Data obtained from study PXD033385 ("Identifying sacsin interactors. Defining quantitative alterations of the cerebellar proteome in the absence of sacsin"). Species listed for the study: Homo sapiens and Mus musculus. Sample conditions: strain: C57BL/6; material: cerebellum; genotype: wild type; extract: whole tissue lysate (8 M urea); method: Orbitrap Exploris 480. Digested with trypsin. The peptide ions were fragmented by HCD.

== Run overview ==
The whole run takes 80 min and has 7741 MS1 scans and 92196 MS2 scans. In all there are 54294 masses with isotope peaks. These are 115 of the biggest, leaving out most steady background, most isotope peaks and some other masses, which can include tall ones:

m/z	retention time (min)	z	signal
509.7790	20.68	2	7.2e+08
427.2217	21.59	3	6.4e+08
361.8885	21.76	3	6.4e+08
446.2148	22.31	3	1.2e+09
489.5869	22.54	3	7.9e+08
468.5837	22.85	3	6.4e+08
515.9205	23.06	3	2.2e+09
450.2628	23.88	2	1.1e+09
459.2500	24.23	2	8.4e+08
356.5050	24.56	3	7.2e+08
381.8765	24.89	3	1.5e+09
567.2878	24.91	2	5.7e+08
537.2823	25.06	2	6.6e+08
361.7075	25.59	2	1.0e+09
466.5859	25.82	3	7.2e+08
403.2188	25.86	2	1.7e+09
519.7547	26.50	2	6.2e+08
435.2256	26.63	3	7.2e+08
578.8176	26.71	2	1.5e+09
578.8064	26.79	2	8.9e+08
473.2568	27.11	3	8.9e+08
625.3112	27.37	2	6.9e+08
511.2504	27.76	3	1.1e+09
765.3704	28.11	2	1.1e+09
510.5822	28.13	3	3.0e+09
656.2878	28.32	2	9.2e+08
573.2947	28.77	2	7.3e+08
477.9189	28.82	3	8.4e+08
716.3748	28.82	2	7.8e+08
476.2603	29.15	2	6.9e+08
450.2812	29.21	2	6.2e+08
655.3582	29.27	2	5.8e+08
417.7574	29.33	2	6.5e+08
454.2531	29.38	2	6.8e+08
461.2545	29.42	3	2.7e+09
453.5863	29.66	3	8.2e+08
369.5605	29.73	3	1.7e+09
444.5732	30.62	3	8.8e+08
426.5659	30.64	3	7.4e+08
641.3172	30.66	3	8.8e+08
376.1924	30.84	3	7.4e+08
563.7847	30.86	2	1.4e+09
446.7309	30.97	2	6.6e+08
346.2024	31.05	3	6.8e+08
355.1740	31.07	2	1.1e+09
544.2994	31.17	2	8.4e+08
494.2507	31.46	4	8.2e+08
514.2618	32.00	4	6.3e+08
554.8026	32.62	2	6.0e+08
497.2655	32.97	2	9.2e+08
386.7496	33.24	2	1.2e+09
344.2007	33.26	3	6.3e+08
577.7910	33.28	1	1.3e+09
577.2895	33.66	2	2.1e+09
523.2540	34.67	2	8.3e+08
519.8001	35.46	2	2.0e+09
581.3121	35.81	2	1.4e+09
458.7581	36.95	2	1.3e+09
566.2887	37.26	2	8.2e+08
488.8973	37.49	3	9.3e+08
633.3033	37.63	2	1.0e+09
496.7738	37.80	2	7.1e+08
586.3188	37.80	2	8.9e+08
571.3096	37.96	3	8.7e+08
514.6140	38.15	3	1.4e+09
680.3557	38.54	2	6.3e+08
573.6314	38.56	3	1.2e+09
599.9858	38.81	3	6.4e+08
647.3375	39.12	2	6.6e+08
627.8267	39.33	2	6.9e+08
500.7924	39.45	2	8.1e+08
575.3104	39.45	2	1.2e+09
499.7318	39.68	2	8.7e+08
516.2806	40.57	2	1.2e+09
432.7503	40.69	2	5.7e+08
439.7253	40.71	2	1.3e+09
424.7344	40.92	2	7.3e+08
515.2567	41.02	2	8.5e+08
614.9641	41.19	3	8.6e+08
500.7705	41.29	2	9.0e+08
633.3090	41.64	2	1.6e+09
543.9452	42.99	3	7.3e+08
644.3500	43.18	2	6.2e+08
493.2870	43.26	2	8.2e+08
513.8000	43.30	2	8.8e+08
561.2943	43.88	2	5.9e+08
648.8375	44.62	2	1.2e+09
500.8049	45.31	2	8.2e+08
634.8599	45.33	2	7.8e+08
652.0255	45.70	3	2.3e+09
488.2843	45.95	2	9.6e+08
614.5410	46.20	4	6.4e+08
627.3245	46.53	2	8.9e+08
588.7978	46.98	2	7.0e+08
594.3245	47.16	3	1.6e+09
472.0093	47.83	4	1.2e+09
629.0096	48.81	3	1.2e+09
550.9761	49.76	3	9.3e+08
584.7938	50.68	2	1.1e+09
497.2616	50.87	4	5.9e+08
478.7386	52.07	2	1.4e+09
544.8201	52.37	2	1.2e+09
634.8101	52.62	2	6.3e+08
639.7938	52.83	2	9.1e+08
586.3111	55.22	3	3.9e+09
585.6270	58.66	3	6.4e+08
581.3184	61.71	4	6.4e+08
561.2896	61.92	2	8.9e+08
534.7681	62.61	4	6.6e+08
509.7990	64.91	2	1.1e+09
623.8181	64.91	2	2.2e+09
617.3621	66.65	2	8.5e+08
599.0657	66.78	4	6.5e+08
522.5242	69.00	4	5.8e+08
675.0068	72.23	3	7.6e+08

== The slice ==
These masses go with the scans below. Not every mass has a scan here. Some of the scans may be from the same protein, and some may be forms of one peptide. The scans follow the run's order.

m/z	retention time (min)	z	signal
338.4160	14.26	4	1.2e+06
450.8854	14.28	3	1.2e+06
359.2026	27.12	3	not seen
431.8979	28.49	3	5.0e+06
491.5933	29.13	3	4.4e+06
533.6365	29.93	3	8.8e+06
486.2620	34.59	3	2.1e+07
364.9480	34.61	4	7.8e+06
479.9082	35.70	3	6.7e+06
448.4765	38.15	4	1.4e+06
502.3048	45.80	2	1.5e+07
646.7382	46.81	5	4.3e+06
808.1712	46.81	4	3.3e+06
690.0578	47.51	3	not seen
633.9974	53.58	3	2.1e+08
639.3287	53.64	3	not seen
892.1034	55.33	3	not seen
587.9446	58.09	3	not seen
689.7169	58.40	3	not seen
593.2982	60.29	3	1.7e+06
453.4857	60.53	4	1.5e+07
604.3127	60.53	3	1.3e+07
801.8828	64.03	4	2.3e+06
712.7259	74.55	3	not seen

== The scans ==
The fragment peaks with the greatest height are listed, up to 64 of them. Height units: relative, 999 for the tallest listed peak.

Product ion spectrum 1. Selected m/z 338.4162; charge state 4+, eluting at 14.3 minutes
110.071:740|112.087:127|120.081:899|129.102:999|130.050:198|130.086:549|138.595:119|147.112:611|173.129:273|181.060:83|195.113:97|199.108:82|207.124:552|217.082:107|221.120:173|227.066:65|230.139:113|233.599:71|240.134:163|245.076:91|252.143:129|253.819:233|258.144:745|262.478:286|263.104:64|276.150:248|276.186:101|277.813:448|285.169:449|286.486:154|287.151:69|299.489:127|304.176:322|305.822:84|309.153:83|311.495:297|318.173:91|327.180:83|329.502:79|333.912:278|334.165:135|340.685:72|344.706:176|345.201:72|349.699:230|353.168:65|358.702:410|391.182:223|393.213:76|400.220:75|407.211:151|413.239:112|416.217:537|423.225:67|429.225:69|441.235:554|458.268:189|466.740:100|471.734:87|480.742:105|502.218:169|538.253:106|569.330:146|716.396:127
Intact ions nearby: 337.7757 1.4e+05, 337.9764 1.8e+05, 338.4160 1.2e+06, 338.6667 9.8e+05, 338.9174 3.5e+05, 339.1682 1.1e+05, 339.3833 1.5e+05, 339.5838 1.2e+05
Explained peaks:
110.071: imm H
112.087: imm R-NH3
120.081: imm F
129.102: y1-H2O
130.086: y1-NH3
147.112: y1
217.082: DE-CO internal
221.120: b3^2+
227.066: DE-H2O internal
245.076: DE internal
258.144: y2-H2O
263.104: FD internal
277.813: b6^3+
285.169: b4^2+
287.151: b2-NH3
304.176: b2
333.912: prec-H2O^4+
334.165: prec-H2O^4+ isotope
349.699: b5-H2O^2+
358.702: b5^2+
391.182: y3
407.211: b6-H2O^2+
413.239: a3
416.217: b6^2+
423.225: b3-H2O
441.235: b3
471.734: b7-H2O^2+
480.742: b7^2+
502.218: y4-H2O
538.253: b8^2+
569.330: b4
716.396: b5
Suggested sequence: RFHKFDEDEK (prob. 99%)

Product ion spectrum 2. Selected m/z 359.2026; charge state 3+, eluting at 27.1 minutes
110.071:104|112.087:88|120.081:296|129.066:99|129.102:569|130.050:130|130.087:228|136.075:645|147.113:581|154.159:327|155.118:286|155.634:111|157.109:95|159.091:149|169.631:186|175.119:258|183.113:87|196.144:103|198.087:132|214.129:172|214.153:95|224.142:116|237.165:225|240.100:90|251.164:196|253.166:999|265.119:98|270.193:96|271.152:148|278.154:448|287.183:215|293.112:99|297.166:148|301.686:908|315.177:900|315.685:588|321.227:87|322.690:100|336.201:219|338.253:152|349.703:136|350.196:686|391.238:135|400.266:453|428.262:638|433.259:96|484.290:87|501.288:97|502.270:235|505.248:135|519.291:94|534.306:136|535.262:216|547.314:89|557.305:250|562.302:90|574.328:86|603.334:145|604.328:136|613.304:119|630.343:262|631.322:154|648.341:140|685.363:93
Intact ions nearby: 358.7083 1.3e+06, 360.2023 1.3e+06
Explained peaks:
112.087: imm R-NH3
129.102: y1-H2O
130.087: y1-NH3
147.113: y1
214.129: b2
278.154: y2
287.183: a3
297.166: b3-H2O
315.177: b3
391.238: y3
400.266: a4
428.262: b4
501.288: y4-H2O
502.270: y4-NH3
519.291: y4
557.305: b5
648.341: y5
685.363: b6
Suggested sequence: RGTLEQIMK (prob. 99%)

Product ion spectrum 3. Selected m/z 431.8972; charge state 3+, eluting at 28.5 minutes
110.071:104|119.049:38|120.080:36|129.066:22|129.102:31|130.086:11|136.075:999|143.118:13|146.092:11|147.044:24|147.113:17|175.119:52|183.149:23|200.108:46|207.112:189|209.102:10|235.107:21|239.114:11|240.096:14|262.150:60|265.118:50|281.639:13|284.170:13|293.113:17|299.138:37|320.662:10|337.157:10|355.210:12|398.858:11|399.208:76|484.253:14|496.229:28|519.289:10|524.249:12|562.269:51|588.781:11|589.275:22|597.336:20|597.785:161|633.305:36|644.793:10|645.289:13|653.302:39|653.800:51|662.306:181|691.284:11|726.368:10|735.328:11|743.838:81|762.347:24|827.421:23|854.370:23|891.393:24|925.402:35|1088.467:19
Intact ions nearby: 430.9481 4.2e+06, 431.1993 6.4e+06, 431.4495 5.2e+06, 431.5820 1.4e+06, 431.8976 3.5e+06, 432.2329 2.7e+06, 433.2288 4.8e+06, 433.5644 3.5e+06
Explained peaks:
110.071: imm H
129.102: y1-H2O
130.086: y1-NH3
147.113: y1
239.114: b2-H2O
240.096: b2-NH3
284.170: y2
337.157: b3-NH3
355.210: y3
484.253: y4
519.289: y9^2+
597.336: y5
726.368: y6
827.421: y7
Suggested sequence: QQPLTELEAHK (prob. 90%)
Likely also present: AYYEFREEAYHSR [z=4] - y1 175.119, b2 235.107, y2 262.150, y3 399.208, y4 562.269, y5 633.305, y6 762.347, y7 891.393, b8 1088.467

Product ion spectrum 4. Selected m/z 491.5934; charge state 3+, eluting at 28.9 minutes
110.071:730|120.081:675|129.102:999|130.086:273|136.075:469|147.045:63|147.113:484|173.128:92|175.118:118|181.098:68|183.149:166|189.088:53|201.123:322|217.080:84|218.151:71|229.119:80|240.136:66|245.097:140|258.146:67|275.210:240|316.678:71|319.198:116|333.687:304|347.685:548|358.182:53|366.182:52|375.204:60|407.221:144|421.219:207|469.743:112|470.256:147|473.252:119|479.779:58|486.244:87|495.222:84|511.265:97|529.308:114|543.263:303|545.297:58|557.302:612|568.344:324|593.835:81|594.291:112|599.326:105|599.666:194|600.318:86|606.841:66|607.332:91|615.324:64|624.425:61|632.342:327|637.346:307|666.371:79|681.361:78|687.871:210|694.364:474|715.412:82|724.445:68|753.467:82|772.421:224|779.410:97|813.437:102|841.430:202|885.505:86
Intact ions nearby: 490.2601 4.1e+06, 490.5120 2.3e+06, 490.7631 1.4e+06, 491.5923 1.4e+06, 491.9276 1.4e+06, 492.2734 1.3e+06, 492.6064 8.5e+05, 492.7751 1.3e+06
Explained peaks:
110.071: imm H
120.081: imm F
129.102: y1-H2O
130.086: y1-NH3
147.113: y1
245.097: PM[Oxidation] internal
258.146: y2-NH3
316.678: y5^2+
347.685: b6^2+
358.182: PM[Oxidation]L internal
421.219: b7^2+
469.743: b8^2+
529.308: a5
543.263: b9^2+
557.302: b5
568.344: y5-CH4SO
615.324: y10^2+
632.342: y5
666.371: a6
694.364: b6
715.412: y6-CH4SO
779.410: y6
813.437: a7
841.430: b7
Suggested sequence: SRALEHFPM[Oxidation]LQK (prob. 99%)

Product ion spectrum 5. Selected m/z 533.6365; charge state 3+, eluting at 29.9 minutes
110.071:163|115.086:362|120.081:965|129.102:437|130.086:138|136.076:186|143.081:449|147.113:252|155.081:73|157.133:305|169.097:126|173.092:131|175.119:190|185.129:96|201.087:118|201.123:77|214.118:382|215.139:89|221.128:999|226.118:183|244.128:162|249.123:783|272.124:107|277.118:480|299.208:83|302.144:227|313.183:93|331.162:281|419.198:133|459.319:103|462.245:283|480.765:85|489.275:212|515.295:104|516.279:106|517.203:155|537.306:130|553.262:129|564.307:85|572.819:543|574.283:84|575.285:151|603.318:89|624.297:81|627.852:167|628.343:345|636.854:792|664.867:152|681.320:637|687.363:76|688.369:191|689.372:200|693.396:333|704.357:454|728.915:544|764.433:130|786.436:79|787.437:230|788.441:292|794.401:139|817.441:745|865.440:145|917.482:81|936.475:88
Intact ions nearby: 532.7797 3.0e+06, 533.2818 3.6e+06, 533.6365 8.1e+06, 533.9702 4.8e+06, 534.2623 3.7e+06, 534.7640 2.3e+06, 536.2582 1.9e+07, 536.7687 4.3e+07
Explained peaks:
115.086: a2
129.102: y1-H2O
130.086: y1-NH3
143.081: b2
147.113: y1
214.118: b3
459.319: y3
480.765: y8^2+
537.306: y9^2+
564.307: y10-NH3^2+
572.819: y10^2+
627.852: y11-H2O^2+
636.854: y11^2+
693.396: y12^2+
728.915: y13^2+
764.433: y14^2+
Suggested sequence: AAAIQAISLDADRRK (prob. 99%)
Likely also present: EAALGAGFSDK [z=2] - b2 201.087, b3 272.124, y5 553.262, y6 624.297, y7 681.320, y8 794.401, y9 865.440, y10 936.475

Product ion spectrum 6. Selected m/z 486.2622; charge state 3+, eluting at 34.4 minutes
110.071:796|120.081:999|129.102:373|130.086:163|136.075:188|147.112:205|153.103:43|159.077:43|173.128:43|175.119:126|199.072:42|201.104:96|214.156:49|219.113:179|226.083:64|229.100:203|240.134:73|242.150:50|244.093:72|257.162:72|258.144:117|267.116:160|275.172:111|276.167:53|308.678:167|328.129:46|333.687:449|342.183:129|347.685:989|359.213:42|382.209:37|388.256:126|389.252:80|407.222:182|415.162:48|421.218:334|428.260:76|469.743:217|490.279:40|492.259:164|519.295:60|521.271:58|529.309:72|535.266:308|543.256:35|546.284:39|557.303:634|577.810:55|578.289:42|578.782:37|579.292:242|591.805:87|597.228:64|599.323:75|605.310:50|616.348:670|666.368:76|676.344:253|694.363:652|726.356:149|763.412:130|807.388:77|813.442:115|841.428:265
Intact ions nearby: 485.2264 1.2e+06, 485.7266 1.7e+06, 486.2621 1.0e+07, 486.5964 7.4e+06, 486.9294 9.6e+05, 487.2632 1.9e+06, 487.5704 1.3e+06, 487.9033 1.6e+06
Compared with scan 4, this peptide measures about 15.99 Da lighter. Shared peaks include that scan's b5, b6, b6^2+, b7, b7^2+, b8^2+ and y1. Moved by the same mass, divided by the ion's charge: that scan's b9^2+ to 535.266, y5 to 616.348, y5^2+ to 308.678, y6 to 763.412.
Explained peaks:
110.071: imm H
120.081: imm F
129.102: y1-H2O
130.086: y1-NH3
147.112: y1
201.104: PM-CO internal
214.156: LQ-CO internal
229.100: PM internal
242.150: LQ internal
257.162: y2-H2O
258.144: y2-NH3
275.172: y2
308.678: y5^2+
342.183: PML internal
347.685: b6^2+
382.209: y6^2+
388.256: y3
421.218: b7^2+
428.260: b4
469.743: b8^2+
519.295: y4
529.309: a5
535.266: b9^2+
557.303: b5
591.805: b10^2+
599.323: y5-NH3
616.348: y5
666.368: a6
676.344: b6-H2O
694.363: b6
763.412: y6
841.428: b7
Suggested sequence: SRALEHFPMLQK (prob. 99%)

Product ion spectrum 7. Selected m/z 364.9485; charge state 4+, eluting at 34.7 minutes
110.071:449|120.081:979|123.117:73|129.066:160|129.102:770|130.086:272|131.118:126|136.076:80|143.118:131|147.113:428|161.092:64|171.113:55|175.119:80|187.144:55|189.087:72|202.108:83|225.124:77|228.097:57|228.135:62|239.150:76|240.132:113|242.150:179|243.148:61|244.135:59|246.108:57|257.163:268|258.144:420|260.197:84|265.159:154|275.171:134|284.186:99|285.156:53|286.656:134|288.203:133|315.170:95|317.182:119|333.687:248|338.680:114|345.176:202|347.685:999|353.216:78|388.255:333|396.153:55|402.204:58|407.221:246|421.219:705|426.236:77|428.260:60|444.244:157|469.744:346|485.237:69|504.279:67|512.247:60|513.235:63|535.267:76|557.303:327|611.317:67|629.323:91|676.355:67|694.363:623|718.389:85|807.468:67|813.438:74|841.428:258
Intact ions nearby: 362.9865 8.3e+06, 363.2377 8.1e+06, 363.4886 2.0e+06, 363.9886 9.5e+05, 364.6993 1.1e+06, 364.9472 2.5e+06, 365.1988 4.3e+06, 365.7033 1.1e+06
The same neutral mass as scan 6, at another charge and at about the same time. Recurring here: scan 6's b6^2+, b7, b7^2+, b8^2+, b9^2+, y1, y2 and y3.
Explained peaks:
110.071: imm H
120.081: imm F
129.102: y1-H2O
130.086: y1-NH3
147.113: y1
242.150: LQ internal
258.144: y2-NH3
275.171: y2
338.680: b6-H2O^2+
347.685: b6^2+
388.255: y3
421.219: b7^2+
428.260: b4
469.744: b8^2+
535.267: b9^2+
557.303: b5
676.355: b6-H2O
694.363: b6
813.438: a7
841.428: b7
Suggested sequence: SRALEHFPMLQK (prob. 99%)

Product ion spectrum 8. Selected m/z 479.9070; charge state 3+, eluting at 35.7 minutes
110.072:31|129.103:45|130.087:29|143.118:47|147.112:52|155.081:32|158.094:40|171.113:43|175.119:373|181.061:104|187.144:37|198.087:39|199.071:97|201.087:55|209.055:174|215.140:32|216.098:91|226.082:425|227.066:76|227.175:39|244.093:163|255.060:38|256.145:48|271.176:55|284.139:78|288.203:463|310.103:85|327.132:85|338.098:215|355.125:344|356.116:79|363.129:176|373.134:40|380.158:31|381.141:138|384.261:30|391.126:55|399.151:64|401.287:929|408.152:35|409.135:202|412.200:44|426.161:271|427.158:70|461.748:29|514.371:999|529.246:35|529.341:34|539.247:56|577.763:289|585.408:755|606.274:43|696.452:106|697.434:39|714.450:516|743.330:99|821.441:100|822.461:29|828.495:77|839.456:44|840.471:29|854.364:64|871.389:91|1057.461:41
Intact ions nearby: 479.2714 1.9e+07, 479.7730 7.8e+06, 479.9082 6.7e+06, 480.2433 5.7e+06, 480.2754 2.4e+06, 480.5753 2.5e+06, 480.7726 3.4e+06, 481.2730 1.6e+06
Explained peaks:
110.072: imm H
129.103: y1-H2O
130.087: y1-NH3
143.118: a2
147.112: y1
171.113: b2
529.246: y8^2+
577.763: y9^2+
606.274: y5
743.330: y6
854.364: y7-NH3
871.389: y7
1057.461: y8
Suggested sequence: LGIPWQHSENEK (prob. 90%)
Likely also present: ENEALLLR [z=2] - y1 175.119, b2 244.093, y2 288.203, b3 373.134, y3 401.287, y4 514.371, y5 585.408, y6 714.450, y7 828.495

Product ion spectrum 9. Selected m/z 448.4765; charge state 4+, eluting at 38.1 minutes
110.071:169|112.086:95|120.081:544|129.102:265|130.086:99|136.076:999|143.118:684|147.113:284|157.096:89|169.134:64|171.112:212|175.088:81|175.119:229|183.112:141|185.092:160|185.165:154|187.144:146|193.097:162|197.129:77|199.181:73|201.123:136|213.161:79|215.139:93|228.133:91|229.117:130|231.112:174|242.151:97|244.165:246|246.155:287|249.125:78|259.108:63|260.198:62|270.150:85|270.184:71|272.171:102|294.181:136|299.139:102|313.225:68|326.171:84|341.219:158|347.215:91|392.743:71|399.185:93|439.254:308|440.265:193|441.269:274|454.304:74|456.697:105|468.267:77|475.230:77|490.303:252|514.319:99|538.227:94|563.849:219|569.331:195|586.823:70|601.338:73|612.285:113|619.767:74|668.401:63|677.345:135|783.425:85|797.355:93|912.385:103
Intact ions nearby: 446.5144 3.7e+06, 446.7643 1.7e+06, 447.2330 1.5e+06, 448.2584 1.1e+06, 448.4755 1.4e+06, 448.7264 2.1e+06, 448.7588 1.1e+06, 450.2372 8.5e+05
Explained peaks:
110.071: imm H
112.086: imm R-NH3
136.076: imm Y
175.119: y1
185.165: a2
213.161: b2
228.133: VGA internal
242.151: GAI internal
246.155: y2
270.184: b3
313.225: a4
341.219: b4
399.185: y7^2+
454.304: b5
456.697: y8^2+
475.230: y4
538.227: y9^2+
612.285: y5
619.767: y10^2+
797.355: y7
912.385: y8
Suggested sequence: LVGAIVYYDGQHNDAR (prob. 99%)

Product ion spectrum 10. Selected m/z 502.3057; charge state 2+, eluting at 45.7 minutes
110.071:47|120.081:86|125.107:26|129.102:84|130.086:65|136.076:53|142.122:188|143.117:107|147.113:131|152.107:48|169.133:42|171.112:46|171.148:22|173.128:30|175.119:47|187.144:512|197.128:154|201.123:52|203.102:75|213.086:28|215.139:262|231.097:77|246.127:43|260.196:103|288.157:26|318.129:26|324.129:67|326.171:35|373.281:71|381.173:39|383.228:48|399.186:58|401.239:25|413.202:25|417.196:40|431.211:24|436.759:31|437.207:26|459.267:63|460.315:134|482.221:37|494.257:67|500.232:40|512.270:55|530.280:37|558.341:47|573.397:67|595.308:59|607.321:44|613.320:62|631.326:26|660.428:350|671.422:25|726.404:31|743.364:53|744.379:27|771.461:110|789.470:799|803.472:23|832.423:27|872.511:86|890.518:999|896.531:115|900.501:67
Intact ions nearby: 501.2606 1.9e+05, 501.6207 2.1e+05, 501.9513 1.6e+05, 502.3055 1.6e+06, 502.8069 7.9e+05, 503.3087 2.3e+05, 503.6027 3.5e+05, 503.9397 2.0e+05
Explained peaks:
129.102: y1-H2O
130.086: y1-NH3
147.113: y1
173.128: SL-CO internal
187.144: a2
197.128: b2-H2O
201.123: SL internal
203.102: TE-CO internal
213.086: TE-H2O internal
215.139: b2
231.097: TE internal
260.196: y2
288.157: SLS internal
318.129: TES internal
326.171: b3-H2O
373.281: y3
401.239: SLSL internal
413.202: b4-H2O
417.196: ESLS internal
431.211: b4
436.759: y8-H2O^2+
460.315: y4
573.397: y5
613.320: b6-H2O
631.326: b6
660.428: y6
726.404: b7-H2O
771.461: y7-H2O
789.470: y7
872.511: y8-H2O
890.518: y8
Suggested sequence: ITESLSLLK (prob. 70%); or ITESLSILK (prob. 30%)
The sequence fits with Ile and with Leu.
Likely also present: AVADHIPQLVQGVR [z=3] - b2 171.112, y1 175.119, y4 459.267, b6 607.321, y6 671.422, y8 896.531

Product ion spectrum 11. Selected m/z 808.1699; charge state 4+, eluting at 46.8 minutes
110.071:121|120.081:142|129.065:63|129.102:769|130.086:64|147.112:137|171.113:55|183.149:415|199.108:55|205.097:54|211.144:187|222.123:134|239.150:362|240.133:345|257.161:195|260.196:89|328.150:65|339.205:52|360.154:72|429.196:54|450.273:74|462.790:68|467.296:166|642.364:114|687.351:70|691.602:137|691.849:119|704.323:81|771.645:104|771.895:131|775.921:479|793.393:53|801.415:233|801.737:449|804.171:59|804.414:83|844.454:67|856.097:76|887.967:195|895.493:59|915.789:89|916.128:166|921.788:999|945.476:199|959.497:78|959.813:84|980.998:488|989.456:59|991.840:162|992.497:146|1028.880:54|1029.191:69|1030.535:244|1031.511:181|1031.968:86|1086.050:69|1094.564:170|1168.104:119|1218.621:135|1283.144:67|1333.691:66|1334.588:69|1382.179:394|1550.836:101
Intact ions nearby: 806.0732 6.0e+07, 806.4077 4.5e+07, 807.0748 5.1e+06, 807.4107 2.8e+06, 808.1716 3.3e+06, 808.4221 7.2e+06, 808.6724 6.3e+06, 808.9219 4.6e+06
Explained peaks:
110.071: imm H
120.081: b2-H2O^2+
129.102: y1-H2O
130.086: y1-NH3
147.112: y1
171.113: VA internal
183.149: PI-CO internal
199.108: PT internal
211.144: PI internal
239.150: b2-H2O
240.133: b2-NH3
257.161: b2
260.196: y2
328.150: PTE internal
339.205: QPI internal
429.196: PTET internal
450.273: b4-NH3
467.296: b4
642.364: y6
687.351: y19^3+
704.323: PTETFQ internal
771.895: b14^2+
775.921: y14^2+
844.454: y15^2+
887.967: y16^2+
895.493: b8
921.788: y25^3+
945.476: y17^2+
959.497: y26^3+
980.998: y18^2+
991.840: y27^3+
1030.535: y19^2+
1086.050: y20-NH3^2+
1094.564: y20^2+
1168.104: y21^2+
1218.621: y22^2+
1283.144: y23^2+
1382.179: y25^2+
1550.836: y14
Suggested sequence: KQPIPTETFQVADSHPEVAQRVEPMGPLK (prob. 99%)

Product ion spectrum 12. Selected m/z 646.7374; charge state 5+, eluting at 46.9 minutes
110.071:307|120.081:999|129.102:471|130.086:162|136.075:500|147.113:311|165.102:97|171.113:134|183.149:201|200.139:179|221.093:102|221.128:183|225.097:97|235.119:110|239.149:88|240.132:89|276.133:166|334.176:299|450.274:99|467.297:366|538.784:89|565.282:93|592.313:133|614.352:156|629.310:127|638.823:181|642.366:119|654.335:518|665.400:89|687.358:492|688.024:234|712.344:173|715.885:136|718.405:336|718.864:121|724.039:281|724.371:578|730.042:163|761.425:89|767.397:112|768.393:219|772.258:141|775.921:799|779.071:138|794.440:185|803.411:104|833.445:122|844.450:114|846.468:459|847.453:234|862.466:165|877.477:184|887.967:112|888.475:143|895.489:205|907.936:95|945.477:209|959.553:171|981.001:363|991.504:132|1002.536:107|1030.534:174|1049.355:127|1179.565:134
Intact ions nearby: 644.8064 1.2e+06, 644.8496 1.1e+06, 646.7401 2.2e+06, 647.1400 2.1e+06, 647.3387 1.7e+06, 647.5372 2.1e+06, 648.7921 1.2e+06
The same neutral mass as scan 11, in a different charge state and at about the same time. Recurring here: scan 11's y6, y14^2+, y15^2+, y16^2+, y17^2+, y18^2+, y19^2+ and y19^3+.
Explained peaks:
110.071: imm H
120.081: b2-H2O^2+
129.102: y1-H2O
130.086: y1-NH3
147.113: y1
171.113: VA internal
225.097: SH internal
235.119: HP internal
239.149: b2-H2O
240.132: b2-NH3
276.133: FQ internal
450.274: b4-NH3
467.297: b4
592.313: y16^3+
642.366: y6
654.335: y18^3+
665.400: b6
687.358: y19^3+
730.042: y20^3+
775.921: y14^2+
779.071: y21^3+
794.440: b7
844.450: y15^2+
877.477: b8-H2O
887.967: y16^2+
888.475: y16^2+ isotope
895.489: b8
945.477: y17^2+
981.001: y18^2+
1030.534: y19^2+
Suggested sequence: KQPIPTETFQVADSHPEVAQRVEPMGPLK (prob. 90%)

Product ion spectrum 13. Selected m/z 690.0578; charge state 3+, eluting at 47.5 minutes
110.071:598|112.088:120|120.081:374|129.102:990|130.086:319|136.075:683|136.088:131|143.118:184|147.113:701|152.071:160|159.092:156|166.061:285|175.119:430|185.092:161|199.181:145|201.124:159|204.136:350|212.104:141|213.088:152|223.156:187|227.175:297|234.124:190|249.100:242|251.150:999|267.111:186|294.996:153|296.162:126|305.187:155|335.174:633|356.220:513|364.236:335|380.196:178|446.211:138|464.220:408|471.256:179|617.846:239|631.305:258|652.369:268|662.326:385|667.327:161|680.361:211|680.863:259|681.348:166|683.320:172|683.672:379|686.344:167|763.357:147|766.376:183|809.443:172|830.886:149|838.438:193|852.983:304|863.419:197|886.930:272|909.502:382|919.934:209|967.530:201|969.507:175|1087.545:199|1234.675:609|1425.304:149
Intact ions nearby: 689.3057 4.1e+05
Explained peaks:
110.071: imm H
129.102: y1-H2O
130.086: y1-NH3
147.113: y1
201.124: y2-NH3
223.156: a2
251.150: b2
305.187: y3
364.236: b3
617.846: y12^2+
652.369: y19^3+
809.443: y16^2+
852.983: y17^2+
909.502: y18^2+
967.530: y9
1234.675: y12
Suggested sequence: LHLSGVNLPGIHQQGIVSAK (prob. 90%)

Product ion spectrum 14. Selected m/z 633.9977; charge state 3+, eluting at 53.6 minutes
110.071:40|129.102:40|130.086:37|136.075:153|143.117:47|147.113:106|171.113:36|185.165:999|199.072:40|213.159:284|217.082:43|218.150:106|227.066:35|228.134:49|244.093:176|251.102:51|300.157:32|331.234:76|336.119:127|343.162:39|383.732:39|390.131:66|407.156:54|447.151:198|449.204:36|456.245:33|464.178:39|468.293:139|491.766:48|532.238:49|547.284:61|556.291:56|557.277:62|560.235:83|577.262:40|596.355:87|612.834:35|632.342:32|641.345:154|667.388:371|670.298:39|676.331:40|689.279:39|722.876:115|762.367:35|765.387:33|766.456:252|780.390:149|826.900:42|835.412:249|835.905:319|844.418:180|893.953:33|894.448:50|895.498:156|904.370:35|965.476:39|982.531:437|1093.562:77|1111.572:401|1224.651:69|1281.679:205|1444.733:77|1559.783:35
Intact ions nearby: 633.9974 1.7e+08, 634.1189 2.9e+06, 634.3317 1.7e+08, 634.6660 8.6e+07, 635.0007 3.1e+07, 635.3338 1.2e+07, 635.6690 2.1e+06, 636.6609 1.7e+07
Explained peaks:
110.071: imm H
129.102: y1-H2O
130.086: y1-NH3
136.075: imm Y
143.117: GL-CO internal
147.113: y1
171.113: GL internal
185.165: a2
199.072: ES-H2O internal
213.159: b2
217.082: ES internal
218.150: y2
228.134: VQ internal
244.093: QD internal
300.157: GLE internal
331.234: y3
336.119: DYG internal
343.162: VQD internal
383.732: y7^2+
407.156: QDY internal
449.204: DYGL internal
456.245: b4
464.178: QDYG internal
468.293: y4
491.766: y9^2+
547.284: y10-H2O^2+
556.291: y10^2+
596.355: y5
612.834: y11^2+
632.342: y12-H2O^2+
641.345: y12^2+
667.388: y6
676.331: b6
722.876: y13^2+
766.456: y7
780.390: y14^2+
835.412: y15-H2O^2+
835.905: y15-NH3^2+
844.418: y15^2+
893.953: y16^2+
894.448: y16^2+ isotope
895.498: y8
982.531: y9
1093.562: y10-H2O
1111.572: y10
1224.651: y11
1281.679: y12
1444.733: y13
1559.783: y14
Suggested sequence: LVQDYGLESEVAQHLAK (prob. 99%)

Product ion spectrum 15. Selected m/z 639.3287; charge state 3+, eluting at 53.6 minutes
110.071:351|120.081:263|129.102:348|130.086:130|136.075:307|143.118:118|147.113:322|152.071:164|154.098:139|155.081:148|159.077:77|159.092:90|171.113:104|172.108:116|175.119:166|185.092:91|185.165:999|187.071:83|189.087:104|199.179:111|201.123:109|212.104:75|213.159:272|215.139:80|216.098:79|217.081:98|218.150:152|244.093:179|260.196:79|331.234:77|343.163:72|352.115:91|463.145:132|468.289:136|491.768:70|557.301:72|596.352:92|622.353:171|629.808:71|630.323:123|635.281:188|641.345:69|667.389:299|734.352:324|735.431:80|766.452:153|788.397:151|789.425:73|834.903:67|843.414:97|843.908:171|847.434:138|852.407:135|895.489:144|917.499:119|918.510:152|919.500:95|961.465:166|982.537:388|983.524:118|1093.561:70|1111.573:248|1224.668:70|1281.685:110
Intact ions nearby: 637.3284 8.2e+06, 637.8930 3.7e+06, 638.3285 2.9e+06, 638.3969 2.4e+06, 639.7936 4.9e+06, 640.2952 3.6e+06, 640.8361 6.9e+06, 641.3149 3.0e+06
Explained peaks: no assignments
Suggested sequence: unassigned

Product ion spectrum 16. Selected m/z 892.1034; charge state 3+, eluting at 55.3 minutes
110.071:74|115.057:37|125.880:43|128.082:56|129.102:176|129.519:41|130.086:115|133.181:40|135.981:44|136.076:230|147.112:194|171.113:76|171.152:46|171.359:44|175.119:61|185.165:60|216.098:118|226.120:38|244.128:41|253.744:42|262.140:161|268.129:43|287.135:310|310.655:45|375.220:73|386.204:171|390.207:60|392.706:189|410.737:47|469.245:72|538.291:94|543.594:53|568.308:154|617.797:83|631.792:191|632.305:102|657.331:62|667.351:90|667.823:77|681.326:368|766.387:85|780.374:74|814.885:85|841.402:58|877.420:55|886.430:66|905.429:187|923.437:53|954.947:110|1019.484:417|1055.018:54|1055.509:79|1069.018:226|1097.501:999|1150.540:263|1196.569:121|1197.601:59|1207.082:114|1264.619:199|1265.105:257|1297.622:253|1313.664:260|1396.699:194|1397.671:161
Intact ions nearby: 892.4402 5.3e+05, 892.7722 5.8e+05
Explained peaks:
129.102: y1-H2O
130.086: y1-NH3
136.076: imm Y
147.112: y1
244.128: y2-H2O
262.140: y2
375.220: y3
392.706: b6^2+
538.291: y4
631.792: b10^2+
657.331: y11^2+
681.326: b11^2+
766.387: y6
780.374: b13^2+
814.885: b14-H2O^2+
886.430: prec-NH3^3+
905.429: b15^2+
954.947: b16^2+
1019.484: b17^2+
1069.018: b18^2+
1150.540: b19^2+
1207.082: b20^2+
1264.619: b21^2+
1313.664: y11
Suggested sequence: IRRNEDEEGYVPTSYVEVYLDK (prob. 99%)

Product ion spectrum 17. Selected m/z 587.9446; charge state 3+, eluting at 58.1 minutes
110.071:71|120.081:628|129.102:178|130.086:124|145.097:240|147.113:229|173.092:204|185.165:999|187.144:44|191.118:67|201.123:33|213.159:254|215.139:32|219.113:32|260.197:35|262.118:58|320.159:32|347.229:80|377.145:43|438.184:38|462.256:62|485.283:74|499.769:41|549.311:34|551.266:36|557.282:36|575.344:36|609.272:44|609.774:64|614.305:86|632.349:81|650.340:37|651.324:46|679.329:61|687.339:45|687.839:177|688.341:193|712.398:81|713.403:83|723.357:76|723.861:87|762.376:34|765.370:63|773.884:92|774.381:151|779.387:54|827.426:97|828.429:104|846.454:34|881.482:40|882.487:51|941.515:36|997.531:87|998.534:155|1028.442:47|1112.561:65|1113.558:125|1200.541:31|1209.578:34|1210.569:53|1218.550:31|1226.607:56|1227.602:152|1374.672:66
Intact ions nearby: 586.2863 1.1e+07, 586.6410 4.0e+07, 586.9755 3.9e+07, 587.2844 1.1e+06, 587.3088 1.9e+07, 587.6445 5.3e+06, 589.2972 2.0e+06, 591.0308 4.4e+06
Explained peaks:
129.102: y1-H2O
130.086: y1-NH3
147.113: y1
260.197: y2
347.229: y3
687.339: y12^2+
Suggested sequence: TESAYDWTSLSSSSIK (prob. 75%); or other (prob. 25%)

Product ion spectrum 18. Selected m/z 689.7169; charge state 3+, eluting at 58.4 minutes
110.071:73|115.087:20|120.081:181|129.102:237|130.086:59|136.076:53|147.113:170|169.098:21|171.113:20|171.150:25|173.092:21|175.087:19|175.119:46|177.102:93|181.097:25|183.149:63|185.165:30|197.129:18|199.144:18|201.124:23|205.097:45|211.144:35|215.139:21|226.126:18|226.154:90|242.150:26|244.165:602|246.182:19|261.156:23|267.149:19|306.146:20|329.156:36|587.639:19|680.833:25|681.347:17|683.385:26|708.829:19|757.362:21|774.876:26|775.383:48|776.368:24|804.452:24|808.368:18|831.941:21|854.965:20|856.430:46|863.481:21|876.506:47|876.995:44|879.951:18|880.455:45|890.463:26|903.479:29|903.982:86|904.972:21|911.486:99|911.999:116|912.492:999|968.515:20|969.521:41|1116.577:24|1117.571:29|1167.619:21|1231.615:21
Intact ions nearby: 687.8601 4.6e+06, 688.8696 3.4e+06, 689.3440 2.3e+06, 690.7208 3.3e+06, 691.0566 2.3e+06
Explained peaks:
129.102: y1-H2O
130.086: y1-NH3
147.113: y1
171.113: GI internal
183.149: PL-CO internal
201.124: VT internal
211.144: PL internal
226.154: y2-H2O
244.165: y2
329.156: b3
683.385: b7
804.452: b15^2+
903.479: b17-H2O^2+
903.982: b17-NH3^2+
912.492: b17^2+
Suggested sequence: RGDVLAAW[Oxidation]SGIRPLVTDPK (prob. 30%); or RGDVLAAWSGIRP[Oxidation]LVTDPK (prob. 5%); or other (prob. 65%)
Too few site-determining ions to place the modification firmly.

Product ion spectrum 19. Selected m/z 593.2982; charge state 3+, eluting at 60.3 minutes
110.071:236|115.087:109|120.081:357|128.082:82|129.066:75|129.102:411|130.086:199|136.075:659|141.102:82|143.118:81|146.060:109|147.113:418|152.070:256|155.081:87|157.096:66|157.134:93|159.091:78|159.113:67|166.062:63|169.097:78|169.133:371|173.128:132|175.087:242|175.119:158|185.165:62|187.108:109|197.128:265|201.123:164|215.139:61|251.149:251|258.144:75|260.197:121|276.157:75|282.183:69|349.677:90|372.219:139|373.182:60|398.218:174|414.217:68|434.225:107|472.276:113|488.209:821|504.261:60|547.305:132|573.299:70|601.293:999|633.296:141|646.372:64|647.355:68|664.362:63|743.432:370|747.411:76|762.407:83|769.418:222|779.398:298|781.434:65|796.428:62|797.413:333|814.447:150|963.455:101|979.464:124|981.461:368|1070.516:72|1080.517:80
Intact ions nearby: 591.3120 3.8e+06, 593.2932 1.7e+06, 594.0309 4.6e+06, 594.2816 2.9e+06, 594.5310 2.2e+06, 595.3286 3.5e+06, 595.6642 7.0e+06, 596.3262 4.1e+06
Explained peaks:
120.081: imm F
129.102: y1-H2O
130.086: y1-NH3
147.113: y1
159.091: imm W
260.197: y2
349.677: b6^2+
373.182: b3
488.209: b4
573.299: a5
601.293: b5
664.362: y5
769.418: a7
779.398: y6
797.413: b7
963.455: y7-H2O
981.461: y7
1080.517: y8
Suggested sequence: RTDDIPVW[Oxidation]DQEFLK (prob. 75%); or other (prob. 25%)

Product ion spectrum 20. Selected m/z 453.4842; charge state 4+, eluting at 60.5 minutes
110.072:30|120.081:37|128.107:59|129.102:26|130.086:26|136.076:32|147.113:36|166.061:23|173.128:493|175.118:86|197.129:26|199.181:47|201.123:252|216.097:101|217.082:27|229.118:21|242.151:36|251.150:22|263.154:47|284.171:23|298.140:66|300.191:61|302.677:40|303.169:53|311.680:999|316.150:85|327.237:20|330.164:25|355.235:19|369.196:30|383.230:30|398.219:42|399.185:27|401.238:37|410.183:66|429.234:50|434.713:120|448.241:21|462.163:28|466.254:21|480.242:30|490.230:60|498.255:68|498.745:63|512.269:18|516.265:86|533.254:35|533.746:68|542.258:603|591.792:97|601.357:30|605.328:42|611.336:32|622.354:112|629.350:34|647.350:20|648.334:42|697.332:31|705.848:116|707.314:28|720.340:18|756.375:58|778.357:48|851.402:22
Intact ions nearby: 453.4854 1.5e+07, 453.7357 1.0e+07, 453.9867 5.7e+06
Explained peaks:
110.072: imm H
130.086: y3^3+
173.128: a2
175.118: y1
201.123: b2
216.097: SQ internal
217.082: TD internal
229.118: DL internal
263.154: y4^2+
298.140: VTD-H2O internal
300.191: b3
303.169: y5-NH3^2+
311.680: y5^2+
316.150: VTD internal
330.164: TDL internal
369.196: y6^2+
383.230: b4-H2O
401.238: b4
429.234: IVTD internal
434.713: y7^2+
448.241: PHGR internal
462.163: SQMD internal
490.230: y8-NH3^2+
498.255: b5-H2O
498.745: y8^2+
516.265: b5
533.254: y9-H2O^2+
533.746: y9-NH3^2+
542.258: y9^2+
591.792: y10^2+
601.357: a6
605.328: y5-NH3
611.336: b6-H2O
622.354: y5
629.350: b6
648.334: y11^2+
697.332: y12-NH3^2+
705.848: y12^2+
756.375: y13^2+
Suggested sequence: SIVTDLVSQMDPHGRR (prob. 99%)

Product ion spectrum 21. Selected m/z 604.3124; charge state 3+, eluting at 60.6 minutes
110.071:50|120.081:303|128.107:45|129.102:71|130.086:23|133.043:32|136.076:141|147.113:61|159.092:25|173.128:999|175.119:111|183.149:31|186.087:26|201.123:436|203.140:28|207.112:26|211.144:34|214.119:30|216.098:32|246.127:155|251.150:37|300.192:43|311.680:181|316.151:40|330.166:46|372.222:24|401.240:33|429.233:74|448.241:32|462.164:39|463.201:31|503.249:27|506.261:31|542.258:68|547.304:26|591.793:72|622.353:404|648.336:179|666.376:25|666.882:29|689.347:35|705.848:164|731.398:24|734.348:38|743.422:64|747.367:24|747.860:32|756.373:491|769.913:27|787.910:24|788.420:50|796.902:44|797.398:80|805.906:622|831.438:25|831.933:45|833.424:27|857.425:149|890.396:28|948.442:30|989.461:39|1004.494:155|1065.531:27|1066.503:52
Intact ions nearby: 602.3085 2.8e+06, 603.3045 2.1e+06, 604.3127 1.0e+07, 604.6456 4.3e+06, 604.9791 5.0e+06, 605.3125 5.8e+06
The same neutral mass as scan 20, at another charge and at about the same time. The peaks in common include that scan's y1, y5, y5^2+, y9^2+, y10^2+, y11^2+, y12^2+ and y13^2+.
Explained peaks:
110.071: imm H
173.128: a2
175.119: y1
201.123: b2
216.098: SQ internal
300.192: b3
311.680: y5^2+
316.151: VTD internal
330.166: TDL internal
401.240: b4
429.233: IVTD internal
448.241: PHGR internal
462.164: SQMD internal
542.258: y9^2+
591.793: y10^2+
622.353: y5
648.336: y11^2+
705.848: y12^2+
747.367: y13-H2O^2+
747.860: y13-NH3^2+
756.373: y13^2+
796.902: y14-H2O^2+
797.398: y14-NH3^2+
805.906: y14^2+
Suggested sequence: SIVTDLVSQMDPHGRR (prob. 99%)

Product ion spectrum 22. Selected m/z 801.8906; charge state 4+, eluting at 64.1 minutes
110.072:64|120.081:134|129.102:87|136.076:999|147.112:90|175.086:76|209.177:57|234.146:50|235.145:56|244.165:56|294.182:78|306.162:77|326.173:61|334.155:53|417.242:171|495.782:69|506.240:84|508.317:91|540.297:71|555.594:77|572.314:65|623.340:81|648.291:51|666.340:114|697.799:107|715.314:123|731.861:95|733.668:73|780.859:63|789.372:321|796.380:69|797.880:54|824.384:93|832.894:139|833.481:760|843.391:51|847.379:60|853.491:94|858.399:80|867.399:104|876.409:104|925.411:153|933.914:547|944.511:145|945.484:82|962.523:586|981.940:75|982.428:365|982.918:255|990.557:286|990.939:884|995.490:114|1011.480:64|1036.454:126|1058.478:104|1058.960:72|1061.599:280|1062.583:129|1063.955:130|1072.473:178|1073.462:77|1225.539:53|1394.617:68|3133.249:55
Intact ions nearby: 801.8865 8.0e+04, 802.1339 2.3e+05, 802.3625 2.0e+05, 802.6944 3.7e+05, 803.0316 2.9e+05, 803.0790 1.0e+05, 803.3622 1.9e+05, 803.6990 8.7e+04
Explained peaks:
110.072: imm H
120.081: imm F
129.102: y1-H2O
136.076: imm Y
147.112: y1
294.182: y2
326.173: VEP internal
417.242: y7^2+
495.782: b9^2+
508.317: y4
555.594: b15^3+
572.314: b5
623.340: y5
666.340: b12^2+
715.314: b19^3+
731.861: b13^2+
780.859: b14-NH3^2+
789.372: b14^2+
824.384: b15-NH3^2+
832.894: b15^2+
833.481: y7
853.491: b8
867.399: b16-H2O^2+
876.409: b16^2+
925.411: b17-NH3^2+
933.914: b17^2+
944.511: y8-H2O
945.484: y8-NH3
962.523: y8
981.940: b18-H2O^2+
982.428: b18-NH3^2+
990.557: b9
990.939: b18^2+
1061.599: y9
1063.955: b19-NH3^2+
1072.473: b19^2+
Suggested sequence: QTSRVPLAHPEDMDSSDNYVEPLDTIFK (prob. 90%)

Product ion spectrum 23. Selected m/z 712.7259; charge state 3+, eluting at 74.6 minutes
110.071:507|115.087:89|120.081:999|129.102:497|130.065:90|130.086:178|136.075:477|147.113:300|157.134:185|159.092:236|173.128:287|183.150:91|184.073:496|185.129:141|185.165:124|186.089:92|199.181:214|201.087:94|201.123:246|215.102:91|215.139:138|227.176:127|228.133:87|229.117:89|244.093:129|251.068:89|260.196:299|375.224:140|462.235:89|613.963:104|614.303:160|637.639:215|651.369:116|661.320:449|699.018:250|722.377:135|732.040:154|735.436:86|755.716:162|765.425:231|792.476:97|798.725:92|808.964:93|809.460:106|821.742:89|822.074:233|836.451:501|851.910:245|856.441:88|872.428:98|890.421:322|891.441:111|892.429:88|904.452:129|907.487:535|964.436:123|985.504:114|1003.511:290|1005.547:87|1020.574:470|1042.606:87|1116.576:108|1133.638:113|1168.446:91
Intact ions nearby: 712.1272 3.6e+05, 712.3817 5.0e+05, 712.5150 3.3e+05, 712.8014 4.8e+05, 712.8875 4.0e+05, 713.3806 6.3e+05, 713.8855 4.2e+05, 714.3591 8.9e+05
Explained peaks:
120.081: imm F
129.102: y1-H2O
130.086: y1-NH3
136.075: imm Y
147.113: y1
157.134: LA-CO internal
185.129: LA internal
186.089: QG internal
199.181: LI-CO internal
201.123: LD-CO internal
215.102: b2
215.139: TL internal
227.176: LI internal
229.117: LD internal
244.093: DQ internal
260.196: y2
375.224: y3
462.235: ANYL internal
614.303: b6
651.369: y5
765.425: y6
809.460: y14-H2O^2+
836.451: y7
872.428: b8-H2O
890.421: b8
907.487: y8
985.504: b9-H2O
1003.511: b9
1020.574: y9
1116.576: b10
1133.638: y10
Suggested sequence: VDQGTLFELILAANYLDIK (prob. 99%)

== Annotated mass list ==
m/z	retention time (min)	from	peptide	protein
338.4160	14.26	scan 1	RFHKFDEDEK	Gpd2
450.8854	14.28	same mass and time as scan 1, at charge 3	RFHKFDEDEK	Gpd2
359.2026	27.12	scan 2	RGTLEQIMK	Mark2 (or a close relative)
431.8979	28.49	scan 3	QQPLTELEAHK	Coro7
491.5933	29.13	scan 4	SRALEHFPM[Oxidation]LQK	Gpd2
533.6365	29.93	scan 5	AAAIQAISLDADRRK	Sema7a
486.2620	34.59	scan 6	SRALEHFPMLQK	Gpd2
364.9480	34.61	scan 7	SRALEHFPMLQK	Gpd2
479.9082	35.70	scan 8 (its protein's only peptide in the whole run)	LGIPWQHSENEK	Gna12 (rests on one peptide)
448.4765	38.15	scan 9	LVGAIVYYDGQHNDAR	Gpd2
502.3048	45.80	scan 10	ITESLSLLK (I or L uncertain)	Opa1 (or a close relative)
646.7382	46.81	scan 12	KQPIPTETFQVADSHPEVAQRVEPMGPLK	Sema7a
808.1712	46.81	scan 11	KQPIPTETFQVADSHPEVAQRVEPMGPLK	Sema7a
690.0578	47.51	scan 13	LHLSGVNLPGIHQQGIVSAK	Raph1
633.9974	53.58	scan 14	LVQDYGLESEVAQHLAK	Gpd2
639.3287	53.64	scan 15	unlabelled	-
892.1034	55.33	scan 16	IRRNEDEEGYVPTSYVEVYLDK	Fnbp1
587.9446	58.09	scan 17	TESAYDWTSLSSSSIK (uncertain)	Raph1, if the peptide is right
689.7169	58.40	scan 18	RGDVLAAW[Oxidation]SGIRPLVTDPK (only a guess)	Gpd2, if the peptide is right
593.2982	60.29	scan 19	RTDDIPVW[Oxidation]DQEFLK (uncertain)	Skp1, if the peptide is right
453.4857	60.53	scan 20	SIVTDLVSQMDPHGRR	Opa1
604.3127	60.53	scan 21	SIVTDLVSQMDPHGRR	Opa1
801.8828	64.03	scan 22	QTSRVPLAHPEDMDSSDNYVEPLDTIFK	Arhgap5
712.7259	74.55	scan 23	VDQGTLFELILAANYLDIK	Skp1

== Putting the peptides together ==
- Scans 1, 4, 6, 7, 9 and 14: 4 peptides of Glycerol-3-phosphate dehydrogenase, mitochondrial (Gpd2, Q64521). These scans cover residues 198-209, 212-227, 483-499 and 631-640 of its 727 residues. Scan 18 may belong here too.
- Scans 5, 11 and 12: 2 peptides of Semaphorin-7A (Sema7a, Q9QUR8). These scans cover residues 368-396 and 460-474 of its 664 residues.
- Scans 10, 20 and 21: 2 peptides of Dynamin-like GTPase OPA1, mitochondrial (Opa1, P58281). These scans cover residues 172-180 and 446-461 of its 960 residues. 1 of the peptides could also come from a close relative.